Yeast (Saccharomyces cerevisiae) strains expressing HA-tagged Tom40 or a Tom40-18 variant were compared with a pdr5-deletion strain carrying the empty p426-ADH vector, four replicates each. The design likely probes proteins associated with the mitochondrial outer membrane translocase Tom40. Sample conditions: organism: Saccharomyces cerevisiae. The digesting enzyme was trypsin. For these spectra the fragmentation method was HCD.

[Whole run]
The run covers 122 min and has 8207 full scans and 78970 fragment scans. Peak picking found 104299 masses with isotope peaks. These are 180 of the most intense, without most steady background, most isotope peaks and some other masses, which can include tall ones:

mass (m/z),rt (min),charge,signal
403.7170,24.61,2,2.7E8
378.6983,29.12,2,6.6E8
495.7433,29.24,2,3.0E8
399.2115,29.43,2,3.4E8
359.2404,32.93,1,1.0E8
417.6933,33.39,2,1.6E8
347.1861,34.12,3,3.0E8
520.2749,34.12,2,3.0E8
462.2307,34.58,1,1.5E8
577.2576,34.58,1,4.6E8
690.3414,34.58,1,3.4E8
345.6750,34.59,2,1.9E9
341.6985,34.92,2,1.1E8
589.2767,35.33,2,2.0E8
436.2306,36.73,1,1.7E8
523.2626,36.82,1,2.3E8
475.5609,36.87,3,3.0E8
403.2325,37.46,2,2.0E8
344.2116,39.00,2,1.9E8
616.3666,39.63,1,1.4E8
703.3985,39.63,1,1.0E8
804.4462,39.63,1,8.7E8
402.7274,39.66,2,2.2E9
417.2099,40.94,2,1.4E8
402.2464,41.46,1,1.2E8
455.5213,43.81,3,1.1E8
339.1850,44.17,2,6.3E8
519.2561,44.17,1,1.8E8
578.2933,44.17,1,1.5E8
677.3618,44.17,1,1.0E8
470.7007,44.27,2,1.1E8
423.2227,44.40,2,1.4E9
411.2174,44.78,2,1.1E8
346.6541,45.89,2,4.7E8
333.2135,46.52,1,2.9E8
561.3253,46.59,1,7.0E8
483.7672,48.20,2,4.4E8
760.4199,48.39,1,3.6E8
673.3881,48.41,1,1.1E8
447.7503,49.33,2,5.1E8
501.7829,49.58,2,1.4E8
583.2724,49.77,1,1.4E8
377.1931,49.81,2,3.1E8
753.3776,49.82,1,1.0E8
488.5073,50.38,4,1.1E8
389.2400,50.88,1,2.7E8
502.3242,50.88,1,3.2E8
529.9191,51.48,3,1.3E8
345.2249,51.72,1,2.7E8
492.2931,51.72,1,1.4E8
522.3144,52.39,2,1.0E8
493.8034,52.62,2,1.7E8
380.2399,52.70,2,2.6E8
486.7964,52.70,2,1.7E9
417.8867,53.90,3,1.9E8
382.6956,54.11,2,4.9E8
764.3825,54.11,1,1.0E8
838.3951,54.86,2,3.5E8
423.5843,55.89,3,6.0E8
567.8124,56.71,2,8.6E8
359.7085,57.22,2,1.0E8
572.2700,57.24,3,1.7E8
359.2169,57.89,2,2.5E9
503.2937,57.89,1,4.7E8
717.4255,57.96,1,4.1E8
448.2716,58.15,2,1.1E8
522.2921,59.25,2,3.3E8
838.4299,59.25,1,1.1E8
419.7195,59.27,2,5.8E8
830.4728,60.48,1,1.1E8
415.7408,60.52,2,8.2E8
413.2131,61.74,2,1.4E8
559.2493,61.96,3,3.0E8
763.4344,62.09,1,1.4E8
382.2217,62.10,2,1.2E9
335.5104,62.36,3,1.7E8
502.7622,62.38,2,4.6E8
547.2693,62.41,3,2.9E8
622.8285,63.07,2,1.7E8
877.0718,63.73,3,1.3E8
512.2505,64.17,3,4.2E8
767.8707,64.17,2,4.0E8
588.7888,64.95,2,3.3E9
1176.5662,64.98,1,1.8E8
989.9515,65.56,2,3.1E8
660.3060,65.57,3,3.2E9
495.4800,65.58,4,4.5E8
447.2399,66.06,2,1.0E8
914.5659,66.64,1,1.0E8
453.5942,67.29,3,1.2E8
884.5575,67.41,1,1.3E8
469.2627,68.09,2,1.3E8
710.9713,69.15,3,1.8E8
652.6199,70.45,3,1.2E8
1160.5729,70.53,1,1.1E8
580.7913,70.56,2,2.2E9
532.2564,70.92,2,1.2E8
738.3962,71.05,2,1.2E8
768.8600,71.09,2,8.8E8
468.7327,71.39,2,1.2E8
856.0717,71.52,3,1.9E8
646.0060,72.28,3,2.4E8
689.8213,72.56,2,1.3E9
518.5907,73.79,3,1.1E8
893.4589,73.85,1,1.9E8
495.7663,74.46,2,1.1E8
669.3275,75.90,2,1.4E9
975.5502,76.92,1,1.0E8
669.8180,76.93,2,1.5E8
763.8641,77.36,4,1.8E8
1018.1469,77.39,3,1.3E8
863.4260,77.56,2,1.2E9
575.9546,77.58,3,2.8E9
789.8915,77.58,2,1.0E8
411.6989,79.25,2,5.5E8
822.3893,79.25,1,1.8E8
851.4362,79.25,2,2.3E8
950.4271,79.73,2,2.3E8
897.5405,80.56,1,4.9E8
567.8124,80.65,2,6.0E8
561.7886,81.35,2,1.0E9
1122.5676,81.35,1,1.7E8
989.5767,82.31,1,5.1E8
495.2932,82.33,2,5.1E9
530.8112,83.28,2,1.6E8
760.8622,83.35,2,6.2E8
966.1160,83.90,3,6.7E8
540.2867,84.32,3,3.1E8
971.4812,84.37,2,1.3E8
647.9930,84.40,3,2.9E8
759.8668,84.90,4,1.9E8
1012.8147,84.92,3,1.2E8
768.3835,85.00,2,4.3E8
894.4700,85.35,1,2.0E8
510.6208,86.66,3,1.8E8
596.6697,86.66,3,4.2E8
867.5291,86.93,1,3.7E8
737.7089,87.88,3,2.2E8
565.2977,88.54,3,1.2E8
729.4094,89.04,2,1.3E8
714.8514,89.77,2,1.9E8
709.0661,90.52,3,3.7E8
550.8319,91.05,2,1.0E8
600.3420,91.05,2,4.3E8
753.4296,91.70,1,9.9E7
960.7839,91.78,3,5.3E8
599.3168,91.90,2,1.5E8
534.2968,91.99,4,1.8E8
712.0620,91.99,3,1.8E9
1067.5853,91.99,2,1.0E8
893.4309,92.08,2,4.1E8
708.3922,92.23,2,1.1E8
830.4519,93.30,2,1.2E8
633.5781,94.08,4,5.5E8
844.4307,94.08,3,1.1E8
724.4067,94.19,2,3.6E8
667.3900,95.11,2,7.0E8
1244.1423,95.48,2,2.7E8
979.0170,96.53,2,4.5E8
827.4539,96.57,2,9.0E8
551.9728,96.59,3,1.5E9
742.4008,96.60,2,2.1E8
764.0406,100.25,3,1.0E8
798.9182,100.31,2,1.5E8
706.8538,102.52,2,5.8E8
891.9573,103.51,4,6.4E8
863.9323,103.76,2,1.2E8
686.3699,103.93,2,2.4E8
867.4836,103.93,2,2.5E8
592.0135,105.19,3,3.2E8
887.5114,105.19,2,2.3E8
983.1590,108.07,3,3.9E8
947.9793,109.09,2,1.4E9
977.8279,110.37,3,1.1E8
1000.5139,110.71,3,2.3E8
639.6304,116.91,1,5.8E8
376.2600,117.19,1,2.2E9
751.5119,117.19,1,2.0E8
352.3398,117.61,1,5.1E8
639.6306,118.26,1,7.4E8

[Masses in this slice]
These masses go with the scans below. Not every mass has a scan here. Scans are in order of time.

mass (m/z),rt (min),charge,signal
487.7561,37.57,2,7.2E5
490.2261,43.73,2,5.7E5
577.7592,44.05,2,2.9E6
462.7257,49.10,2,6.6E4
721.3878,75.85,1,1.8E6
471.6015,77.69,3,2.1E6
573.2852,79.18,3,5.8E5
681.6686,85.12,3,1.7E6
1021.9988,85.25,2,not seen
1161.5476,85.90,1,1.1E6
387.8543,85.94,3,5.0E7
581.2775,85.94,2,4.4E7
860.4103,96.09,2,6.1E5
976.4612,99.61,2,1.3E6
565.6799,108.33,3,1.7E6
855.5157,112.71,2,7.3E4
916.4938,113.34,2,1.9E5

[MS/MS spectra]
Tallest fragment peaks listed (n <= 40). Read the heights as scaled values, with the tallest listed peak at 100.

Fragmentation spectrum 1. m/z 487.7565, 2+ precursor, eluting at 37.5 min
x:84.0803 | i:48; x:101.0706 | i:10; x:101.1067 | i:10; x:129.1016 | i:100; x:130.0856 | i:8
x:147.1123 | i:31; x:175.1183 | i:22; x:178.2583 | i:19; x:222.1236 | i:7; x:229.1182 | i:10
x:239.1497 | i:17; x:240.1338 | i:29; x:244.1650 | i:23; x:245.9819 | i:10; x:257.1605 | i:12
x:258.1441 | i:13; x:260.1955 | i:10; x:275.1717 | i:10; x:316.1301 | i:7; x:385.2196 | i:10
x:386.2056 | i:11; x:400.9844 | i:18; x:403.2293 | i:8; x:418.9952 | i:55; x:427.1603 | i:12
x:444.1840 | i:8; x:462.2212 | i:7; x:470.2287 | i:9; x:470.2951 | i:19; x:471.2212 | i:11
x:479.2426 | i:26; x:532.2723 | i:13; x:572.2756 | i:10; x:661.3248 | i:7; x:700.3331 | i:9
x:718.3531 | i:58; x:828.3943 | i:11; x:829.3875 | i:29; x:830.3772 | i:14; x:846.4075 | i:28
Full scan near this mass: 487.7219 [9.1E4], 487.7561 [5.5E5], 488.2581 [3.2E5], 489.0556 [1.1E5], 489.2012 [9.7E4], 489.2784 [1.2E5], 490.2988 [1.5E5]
Identified fragments: 129.1016 y1-H2O, 718.3531 y5, 84.0803 K-NH3 immonium, 147.1123 y1, 829.3875 y6-NH3, 240.1338 b2-NH3, 846.4075 y6, 479.2426 p-NH3++, 239.1497 b2-H2O, 258.1441 y2-NH3, 532.2723 y4, 257.1605 b2, 828.3943 b6, 386.2056 y3-NH3, 101.1067 a1, 275.1717 y2, 101.0706 Q immonium, 385.2196 y3-H2O, 572.2756 b4, 700.3331 b5, 403.2293 y3, 130.0856 y1-NH3, 444.1840 internal QWE, 316.1301 internal WE
Likeliest peptide: KQWEQQK
Conf.: confident, 99%

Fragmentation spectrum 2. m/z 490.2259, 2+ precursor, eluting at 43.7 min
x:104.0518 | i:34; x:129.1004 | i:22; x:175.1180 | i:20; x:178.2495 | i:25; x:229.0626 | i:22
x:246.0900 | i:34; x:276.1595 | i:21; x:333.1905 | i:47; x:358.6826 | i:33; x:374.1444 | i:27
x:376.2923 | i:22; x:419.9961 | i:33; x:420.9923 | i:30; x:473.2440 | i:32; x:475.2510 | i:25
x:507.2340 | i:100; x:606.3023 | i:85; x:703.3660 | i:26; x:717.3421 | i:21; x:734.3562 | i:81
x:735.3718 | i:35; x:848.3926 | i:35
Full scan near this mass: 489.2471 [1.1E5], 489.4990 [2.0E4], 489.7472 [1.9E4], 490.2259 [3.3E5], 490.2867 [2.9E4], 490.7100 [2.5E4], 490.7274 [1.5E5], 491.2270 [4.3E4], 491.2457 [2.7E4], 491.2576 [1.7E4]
Identified fragments: 507.2340 y4, 606.3023 y5, 734.3562 y6, 333.1905 y3, 848.3926 y7, 246.0900 b2, 104.0518 M immonium, 358.6826 y6-H2O++, 374.1444 b3, 229.0626 b2-NH3, 717.3421 y6-NH3, 175.1180 y1
Likeliest peptide: MNQVC[+71.0371]GTR
Conf.: probable, 90%

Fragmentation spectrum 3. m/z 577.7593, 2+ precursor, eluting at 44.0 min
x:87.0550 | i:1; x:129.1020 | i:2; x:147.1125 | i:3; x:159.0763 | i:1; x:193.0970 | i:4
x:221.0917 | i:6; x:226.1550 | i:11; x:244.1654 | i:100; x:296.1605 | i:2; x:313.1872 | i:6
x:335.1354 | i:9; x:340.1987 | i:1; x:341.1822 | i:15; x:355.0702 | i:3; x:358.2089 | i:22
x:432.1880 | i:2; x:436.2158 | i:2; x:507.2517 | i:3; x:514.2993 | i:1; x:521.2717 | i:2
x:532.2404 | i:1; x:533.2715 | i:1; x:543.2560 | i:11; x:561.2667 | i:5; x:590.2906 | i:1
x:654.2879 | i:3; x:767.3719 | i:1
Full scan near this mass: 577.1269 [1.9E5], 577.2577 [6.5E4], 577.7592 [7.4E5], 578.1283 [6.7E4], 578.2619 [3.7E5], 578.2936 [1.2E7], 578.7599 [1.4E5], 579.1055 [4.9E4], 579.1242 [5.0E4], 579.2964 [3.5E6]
Identified fragments: 654.2879 y6, 507.2517 y5, 436.2158 y4, 590.2906 y6-CH4SO, 87.0550 N immonium, 767.3719 y7, 159.0763 b2
Likeliest peptide: SADNLM[Oxidation]ASSSR
Conf.: probable, 90%

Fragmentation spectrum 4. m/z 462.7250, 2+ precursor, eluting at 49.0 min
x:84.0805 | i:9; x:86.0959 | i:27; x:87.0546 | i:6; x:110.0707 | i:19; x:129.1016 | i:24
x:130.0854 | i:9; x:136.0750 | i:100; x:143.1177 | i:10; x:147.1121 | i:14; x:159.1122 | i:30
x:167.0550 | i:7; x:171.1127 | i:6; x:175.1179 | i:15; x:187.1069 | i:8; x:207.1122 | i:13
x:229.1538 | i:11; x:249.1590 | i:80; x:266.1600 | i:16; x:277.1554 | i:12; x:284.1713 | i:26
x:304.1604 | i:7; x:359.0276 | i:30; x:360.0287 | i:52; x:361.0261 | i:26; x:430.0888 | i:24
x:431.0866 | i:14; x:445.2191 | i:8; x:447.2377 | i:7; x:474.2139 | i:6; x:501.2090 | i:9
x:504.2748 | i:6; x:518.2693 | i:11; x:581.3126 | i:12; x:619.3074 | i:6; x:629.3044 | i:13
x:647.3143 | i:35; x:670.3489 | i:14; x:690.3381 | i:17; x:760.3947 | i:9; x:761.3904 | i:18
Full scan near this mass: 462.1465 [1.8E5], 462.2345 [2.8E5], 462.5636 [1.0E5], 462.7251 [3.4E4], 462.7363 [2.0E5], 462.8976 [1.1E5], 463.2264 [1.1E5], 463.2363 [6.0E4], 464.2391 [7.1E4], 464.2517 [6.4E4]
Identified fragments: 136.0750 Y immonium, 690.3381 y6, 175.1179 y1, 207.1122 a2, 304.1604 y2, 504.2748 y4, 619.3074 y5
Likeliest peptide: YAADTVER
Conf.: confident, 99%

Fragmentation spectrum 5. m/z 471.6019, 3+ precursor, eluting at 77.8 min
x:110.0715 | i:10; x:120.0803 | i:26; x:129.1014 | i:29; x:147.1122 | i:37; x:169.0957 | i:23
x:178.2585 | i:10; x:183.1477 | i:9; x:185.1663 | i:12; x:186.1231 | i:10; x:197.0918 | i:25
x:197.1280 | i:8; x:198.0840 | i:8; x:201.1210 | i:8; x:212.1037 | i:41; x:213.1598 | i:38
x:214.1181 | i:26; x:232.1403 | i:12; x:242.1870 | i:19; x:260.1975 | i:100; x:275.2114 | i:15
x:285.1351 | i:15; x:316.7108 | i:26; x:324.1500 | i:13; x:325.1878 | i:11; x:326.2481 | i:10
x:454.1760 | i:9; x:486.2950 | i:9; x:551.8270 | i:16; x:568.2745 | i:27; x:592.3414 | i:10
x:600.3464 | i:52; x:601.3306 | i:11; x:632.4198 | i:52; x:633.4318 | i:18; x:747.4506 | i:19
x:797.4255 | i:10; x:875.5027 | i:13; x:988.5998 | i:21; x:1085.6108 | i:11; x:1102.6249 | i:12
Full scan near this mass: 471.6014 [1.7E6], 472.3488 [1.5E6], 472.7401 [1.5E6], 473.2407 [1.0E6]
Identified fragments: 632.4198 y5, 600.3464 y10++, 212.1037 internal NP, 147.1122 y1, 129.1014 y1-H2O, 568.2745 internal PNLQD, 214.1181 b2, 316.7108 y5++, 120.0803 F immonium, 197.0918 b2-NH3, 988.5998 y8, 747.4506 y6, 242.1870 internal LK, 551.8270 y9++, 275.2114 y2, 875.5027 y7, 1102.6249 y9, 1085.6108 y9-NH3, 325.1878 internal PNL, 186.1231 a2
Likeliest peptide: VNPNLQDPFLKK
Conf.: confident, 99%

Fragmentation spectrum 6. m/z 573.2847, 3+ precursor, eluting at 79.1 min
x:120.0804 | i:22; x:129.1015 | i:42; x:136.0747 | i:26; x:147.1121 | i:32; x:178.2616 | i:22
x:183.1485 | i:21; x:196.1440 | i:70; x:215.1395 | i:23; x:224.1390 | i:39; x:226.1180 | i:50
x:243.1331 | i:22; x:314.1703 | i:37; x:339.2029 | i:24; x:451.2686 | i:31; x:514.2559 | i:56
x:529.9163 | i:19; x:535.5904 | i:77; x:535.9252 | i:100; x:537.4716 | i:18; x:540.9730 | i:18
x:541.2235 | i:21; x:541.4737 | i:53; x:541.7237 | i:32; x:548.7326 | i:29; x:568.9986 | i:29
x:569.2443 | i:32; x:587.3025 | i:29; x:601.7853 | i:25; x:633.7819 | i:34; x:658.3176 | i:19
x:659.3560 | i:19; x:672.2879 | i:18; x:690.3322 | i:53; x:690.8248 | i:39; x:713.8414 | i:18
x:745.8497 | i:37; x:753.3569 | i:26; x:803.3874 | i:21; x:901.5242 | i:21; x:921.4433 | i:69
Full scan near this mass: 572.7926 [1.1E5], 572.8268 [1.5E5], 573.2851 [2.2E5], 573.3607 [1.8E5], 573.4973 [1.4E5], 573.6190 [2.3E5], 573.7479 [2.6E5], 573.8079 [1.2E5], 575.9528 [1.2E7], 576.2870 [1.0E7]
Identified fragments: 535.9252 y14+++ isotope, 535.5904 y14+++, 690.3322 y12++, 129.1015 y1-H2O, 745.8497 y13-NH3++, 633.7819 y11++, 147.1121 y1, 548.7326 y9++, 601.7853 y11-CH4SO++, 339.2029 b3, 120.0804 F immonium, 183.1485 a2, 672.2879 y5
Likeliest peptide: LPQLGLSAEHGC[+71.0371]FM[+15.9949]K
Conf.: probable, 90%

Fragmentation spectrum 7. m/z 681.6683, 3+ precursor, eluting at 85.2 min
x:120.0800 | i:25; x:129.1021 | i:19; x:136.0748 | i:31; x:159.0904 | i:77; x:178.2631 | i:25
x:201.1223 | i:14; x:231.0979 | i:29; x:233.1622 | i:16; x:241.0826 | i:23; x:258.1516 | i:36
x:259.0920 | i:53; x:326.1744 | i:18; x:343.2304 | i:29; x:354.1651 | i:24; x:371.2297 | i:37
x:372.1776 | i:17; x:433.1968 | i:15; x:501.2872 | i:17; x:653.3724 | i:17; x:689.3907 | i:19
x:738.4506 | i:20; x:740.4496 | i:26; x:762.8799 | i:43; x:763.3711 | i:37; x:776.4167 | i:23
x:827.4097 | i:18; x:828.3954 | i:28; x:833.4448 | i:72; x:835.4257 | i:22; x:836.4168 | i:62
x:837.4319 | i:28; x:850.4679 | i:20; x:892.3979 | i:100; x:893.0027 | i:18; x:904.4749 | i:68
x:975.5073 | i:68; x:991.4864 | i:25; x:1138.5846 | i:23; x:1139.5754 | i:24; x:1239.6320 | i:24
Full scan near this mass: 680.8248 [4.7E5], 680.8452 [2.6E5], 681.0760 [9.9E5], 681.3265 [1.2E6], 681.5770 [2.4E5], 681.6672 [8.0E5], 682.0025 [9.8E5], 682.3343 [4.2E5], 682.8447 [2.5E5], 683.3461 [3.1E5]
Identified fragments: 833.4448 y8, 904.4749 y9, 975.5073 y10, 836.4168 y16++, 259.0920 b2, 762.8799 y15++, 136.0748 Y immonium, 231.0979 a2, 120.0800 F immonium, 1239.6320 y12, 354.1651 b3-H2O, 241.0826 b2-H2O, 776.4167 y7, 1138.5846 y11, 689.3907 y6, 129.1021 y1-H2O, 827.4097 y16-H2O++, 372.1776 b3
Likeliest peptide: EEIFGLDTYAAGSTSPKEK
Conf.: confident, 99%

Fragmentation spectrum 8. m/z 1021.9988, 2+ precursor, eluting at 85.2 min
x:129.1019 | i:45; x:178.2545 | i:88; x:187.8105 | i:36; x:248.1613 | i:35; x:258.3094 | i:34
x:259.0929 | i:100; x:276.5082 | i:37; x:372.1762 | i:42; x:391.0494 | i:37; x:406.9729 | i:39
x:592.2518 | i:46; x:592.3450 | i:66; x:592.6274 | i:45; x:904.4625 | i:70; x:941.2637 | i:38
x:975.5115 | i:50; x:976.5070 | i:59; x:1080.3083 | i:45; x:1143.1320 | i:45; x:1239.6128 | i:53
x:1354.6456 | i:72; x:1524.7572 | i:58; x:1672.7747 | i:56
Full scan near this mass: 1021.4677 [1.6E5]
Same neutral mass as scan 7, in a different charge state and at about the same time. Recurring here: scan 7's b2, b3, y9, y10 and y12.
Identified fragments: 259.0929 b2, 1354.6456 y13, 904.4625 y9, 976.5070 y10 isotope, 1524.7572 y15, 1239.6128 y12, 975.5115 y10, 129.1019 y1-H2O, 372.1762 b3
Likeliest peptide: EEIFGLDTYAAGSTSPKEK
Conf.: probable, 90%

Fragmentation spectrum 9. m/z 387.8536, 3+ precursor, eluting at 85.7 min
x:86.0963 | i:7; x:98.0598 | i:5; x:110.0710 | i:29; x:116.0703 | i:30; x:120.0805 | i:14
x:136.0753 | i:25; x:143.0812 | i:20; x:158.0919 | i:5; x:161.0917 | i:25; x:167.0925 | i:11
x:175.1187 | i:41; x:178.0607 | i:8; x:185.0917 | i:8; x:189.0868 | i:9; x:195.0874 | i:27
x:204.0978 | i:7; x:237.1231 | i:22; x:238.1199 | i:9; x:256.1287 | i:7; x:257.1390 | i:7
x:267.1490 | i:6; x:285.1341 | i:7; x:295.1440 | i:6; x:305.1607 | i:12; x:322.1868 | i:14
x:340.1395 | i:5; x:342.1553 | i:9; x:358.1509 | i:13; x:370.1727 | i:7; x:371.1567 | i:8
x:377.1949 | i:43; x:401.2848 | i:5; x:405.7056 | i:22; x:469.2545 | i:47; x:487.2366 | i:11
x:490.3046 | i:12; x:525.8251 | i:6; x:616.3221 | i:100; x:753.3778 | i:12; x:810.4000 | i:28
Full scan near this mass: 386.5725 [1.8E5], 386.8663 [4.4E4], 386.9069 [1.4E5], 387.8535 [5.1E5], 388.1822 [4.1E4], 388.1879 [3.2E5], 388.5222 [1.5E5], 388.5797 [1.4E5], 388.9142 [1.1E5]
Identified fragments: 616.3221 y4, 469.2545 y3, 377.1949 y5++, 175.1187 y1, 110.0710 H immonium, 810.4000 y6, 195.0874 internal GH, 161.0917 a2, 136.0753 Y immonium, 405.7056 y6++, 322.1868 y2, 120.0805 F immonium, 358.1509 internal YGH, 753.3778 y5, 305.1607 y2-NH3, 167.0925 internal GH-CO, 487.2366 y7++, 342.1553 internal GHF, 189.0868 b2, 285.1341 internal HF, 257.1390 internal HF-CO, 267.1490 internal FF-CO, 295.1440 internal FF, 158.0919 y1-NH3
Likeliest peptide: STYGHFFFR
Conf.: confident, 99%

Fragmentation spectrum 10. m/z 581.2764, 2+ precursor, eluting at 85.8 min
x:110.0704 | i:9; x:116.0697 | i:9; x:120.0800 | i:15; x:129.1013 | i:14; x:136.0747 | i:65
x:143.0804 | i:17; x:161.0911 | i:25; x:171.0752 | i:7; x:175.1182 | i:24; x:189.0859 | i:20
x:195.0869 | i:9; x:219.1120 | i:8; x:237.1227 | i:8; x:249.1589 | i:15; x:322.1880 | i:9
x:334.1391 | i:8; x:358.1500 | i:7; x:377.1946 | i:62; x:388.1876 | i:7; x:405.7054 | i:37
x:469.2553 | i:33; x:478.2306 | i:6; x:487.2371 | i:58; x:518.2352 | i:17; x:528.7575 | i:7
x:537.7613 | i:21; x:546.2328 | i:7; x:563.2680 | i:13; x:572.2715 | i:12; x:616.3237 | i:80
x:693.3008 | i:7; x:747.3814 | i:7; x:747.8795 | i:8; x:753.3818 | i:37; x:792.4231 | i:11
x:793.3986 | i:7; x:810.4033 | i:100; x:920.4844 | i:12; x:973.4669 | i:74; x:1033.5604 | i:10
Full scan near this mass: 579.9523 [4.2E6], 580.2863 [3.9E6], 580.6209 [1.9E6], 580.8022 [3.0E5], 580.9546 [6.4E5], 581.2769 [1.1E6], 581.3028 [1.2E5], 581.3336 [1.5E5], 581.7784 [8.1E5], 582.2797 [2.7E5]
Same neutral mass as scan 9, at another charge and at about the same time. Recurring here: that scan's y2, y3, y4, y5, y5++, y6, y6++ and y7++.
Identified fragments: 810.4033 y6, 616.3237 y4, 973.4669 y7, 136.0747 Y immonium, 377.1946 y5++, 487.2371 y7++, 753.3818 y5, 405.7054 y6++, 469.2553 y3, 161.0911 a2, 175.1182 y1, 537.7613 y8++, 189.0859 b2, 518.2352 a5, 120.0800 F immonium, 572.2715 p-H2O++, 322.1880 y2, 195.0869 internal GH, 110.0704 H immonium, 334.1391 b3-H2O, 171.0752 b2-H2O, 358.1500 internal YGH, 546.2328 b5, 693.3008 b6, 528.7575 y8-H2O++
Likeliest peptide: STYGHFFFR
Conf.: confident, 99%

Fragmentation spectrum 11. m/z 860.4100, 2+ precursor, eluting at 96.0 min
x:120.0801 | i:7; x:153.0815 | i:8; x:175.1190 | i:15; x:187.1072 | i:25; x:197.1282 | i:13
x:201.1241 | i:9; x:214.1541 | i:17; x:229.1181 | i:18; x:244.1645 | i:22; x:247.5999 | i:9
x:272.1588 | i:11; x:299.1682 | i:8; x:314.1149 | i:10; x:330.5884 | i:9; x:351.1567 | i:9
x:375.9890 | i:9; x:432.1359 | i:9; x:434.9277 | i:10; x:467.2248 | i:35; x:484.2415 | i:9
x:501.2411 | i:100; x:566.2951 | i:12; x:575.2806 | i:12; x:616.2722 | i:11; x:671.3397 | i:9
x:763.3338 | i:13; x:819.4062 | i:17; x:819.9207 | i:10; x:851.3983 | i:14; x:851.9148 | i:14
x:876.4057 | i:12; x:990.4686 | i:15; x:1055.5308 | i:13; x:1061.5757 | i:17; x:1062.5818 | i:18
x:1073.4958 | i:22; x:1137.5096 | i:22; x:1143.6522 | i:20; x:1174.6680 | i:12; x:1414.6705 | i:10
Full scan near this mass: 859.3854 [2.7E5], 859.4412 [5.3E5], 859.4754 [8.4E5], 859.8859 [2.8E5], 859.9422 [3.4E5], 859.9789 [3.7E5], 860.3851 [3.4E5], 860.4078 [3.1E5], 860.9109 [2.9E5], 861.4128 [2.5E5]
Identified fragments: 501.2411 y4, 467.2248 b5-NH3, 1073.4958 y9-CH4SO, 1137.5096 y9, 214.1541 a2, 990.4686 y8, 175.1190 y1, 851.3983 p-H2O++, 763.3338 y6, 566.2951 b6-NH3, 876.4057 y7, 616.2722 y5, 1414.6705 y13-CH4SO, 299.1682 b3, 120.0801 F immonium
Likeliest peptide: QLGNAVM[Oxidation]NLFDPNDR
Conf.: confident, 99%

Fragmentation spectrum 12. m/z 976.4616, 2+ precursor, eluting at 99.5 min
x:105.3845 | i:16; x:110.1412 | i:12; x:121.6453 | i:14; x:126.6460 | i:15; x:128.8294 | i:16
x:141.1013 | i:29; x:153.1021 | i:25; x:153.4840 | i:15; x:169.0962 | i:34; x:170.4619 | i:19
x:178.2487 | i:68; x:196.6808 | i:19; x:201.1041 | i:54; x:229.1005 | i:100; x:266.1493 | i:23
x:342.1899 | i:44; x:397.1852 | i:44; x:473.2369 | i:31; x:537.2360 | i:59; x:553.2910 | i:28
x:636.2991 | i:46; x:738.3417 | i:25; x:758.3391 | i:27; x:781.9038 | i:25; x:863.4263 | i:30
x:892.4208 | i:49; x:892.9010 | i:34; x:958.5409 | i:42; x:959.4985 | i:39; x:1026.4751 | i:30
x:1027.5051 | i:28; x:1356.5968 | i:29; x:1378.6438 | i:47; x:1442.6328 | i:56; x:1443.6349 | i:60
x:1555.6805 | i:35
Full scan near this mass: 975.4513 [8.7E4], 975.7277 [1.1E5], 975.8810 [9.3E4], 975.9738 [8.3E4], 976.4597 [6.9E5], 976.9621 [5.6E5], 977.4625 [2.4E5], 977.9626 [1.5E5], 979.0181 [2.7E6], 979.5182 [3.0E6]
Identified fragments: 1443.6349 y12 isotope, 537.2360 y4, 1442.6328 y12, 892.4208 y15++, 1378.6438 y12-CH4SO, 636.2991 y5, 397.1852 b4, 169.0962 b2, 473.2369 y4-CH4SO, 1026.4751 y8, 863.4263 y7, 141.1013 a2, 266.1493 b3
Likeliest peptide: PAPMISDDVYNIVM[Oxidation]ENK
Conf.: confident, 99%

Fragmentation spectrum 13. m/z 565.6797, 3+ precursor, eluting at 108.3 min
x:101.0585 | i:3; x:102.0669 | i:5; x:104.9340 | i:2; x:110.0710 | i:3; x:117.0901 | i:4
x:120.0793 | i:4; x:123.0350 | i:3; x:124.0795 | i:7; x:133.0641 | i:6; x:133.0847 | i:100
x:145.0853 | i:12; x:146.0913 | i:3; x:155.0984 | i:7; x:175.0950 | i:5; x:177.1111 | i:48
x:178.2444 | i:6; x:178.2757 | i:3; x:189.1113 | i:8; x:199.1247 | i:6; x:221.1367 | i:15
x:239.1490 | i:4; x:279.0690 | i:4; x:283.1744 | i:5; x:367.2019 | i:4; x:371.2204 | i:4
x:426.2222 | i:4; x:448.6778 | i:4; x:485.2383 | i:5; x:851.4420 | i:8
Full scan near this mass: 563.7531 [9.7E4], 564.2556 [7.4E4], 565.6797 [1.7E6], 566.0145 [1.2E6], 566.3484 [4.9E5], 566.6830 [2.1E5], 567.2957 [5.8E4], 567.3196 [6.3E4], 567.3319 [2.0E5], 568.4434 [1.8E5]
Identified fragments: no assignments
Likeliest peptide: none found

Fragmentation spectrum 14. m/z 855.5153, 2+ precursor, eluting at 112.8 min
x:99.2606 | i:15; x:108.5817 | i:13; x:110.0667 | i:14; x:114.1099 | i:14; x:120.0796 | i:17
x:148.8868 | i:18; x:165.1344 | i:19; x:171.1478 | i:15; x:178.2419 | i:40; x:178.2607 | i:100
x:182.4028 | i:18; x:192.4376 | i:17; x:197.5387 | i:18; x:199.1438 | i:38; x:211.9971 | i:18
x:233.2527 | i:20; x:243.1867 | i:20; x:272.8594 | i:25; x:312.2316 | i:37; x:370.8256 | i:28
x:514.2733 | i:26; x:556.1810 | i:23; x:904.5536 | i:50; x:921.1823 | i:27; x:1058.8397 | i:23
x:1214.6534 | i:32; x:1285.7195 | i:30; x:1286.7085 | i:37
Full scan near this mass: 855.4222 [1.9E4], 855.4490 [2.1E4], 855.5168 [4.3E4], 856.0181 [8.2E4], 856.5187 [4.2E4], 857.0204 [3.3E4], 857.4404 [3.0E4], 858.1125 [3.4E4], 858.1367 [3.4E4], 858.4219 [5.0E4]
Identified fragments: 904.5536 y8, 199.1438 b2, 312.2316 b3, 1285.7195 y11, 120.0796 F immonium, 171.1478 a2
Likeliest peptide: VVLLAYFPVLLTAYK
Conf.: probable, 90%

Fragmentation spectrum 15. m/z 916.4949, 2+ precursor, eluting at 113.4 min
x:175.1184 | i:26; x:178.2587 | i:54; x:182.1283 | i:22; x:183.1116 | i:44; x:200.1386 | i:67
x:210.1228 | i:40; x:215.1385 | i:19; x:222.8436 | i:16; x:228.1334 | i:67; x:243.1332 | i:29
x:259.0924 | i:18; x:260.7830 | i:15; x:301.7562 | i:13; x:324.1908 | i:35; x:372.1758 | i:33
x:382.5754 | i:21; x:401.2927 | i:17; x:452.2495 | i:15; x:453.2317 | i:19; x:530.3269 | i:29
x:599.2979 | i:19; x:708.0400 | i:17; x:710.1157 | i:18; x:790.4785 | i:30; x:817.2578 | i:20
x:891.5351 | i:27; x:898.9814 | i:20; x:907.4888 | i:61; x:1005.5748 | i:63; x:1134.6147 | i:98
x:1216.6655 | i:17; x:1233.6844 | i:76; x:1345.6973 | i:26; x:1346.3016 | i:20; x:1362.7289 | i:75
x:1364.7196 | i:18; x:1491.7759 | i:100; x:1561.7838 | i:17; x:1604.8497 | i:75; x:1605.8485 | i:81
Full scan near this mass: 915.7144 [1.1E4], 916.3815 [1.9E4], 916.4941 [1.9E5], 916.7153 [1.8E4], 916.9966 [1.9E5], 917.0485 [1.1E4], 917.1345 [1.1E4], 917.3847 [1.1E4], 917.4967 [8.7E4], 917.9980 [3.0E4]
Identified fragments: 1491.7759 y12, 1134.6147 y9, 1605.8485 y13 isotope, 1233.6844 y10, 1362.7289 y11, 1604.8497 y13, 200.1386 a2, 228.1334 b2, 1005.5748 y8, 907.4888 p-H2O++, 210.1228 b2-H2O, 324.1908 b3-NH3, 372.1758 internal LEE, 790.4785 y6, 243.1332 internal LE, 530.3269 y4, 891.5351 y7, 1345.6973 y11-NH3, 175.1184 y1, 453.2317 b4-NH3, 215.1385 internal LE-CO, 599.2979 b5, 259.0924 internal EE, 1216.6655 y10-NH3, 401.2927 y3, 452.2495 b4-H2O
Likeliest peptide: QVLEEVENTFIELLR
Conf.: confident, 99%

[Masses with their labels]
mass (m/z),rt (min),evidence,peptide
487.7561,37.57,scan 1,KQWEQQK
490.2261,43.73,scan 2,MNQVC[+71.0371]GTR
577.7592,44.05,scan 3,SADNLM[Oxidation]ASSSR
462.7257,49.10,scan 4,YAADTVER
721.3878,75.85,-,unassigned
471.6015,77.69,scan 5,VNPNLQDPFLKK
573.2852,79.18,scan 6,LPQLGLSAEHGC[+71.0371]FM[+15.9949]K
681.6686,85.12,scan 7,EEIFGLDTYAAGSTSPKEK
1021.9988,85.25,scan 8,EEIFGLDTYAAGSTSPKEK
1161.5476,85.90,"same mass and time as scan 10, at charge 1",STYGHFFFR
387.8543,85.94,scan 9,STYGHFFFR
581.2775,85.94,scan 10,STYGHFFFR
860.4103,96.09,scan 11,QLGNAVM[Oxidation]NLFDPNDR
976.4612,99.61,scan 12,PAPMISDDVYNIVM[Oxidation]ENK
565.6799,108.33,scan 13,unassigned
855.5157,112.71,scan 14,VVLLAYFPVLLTAYK
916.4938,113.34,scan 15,QVLEEVENTFIELLR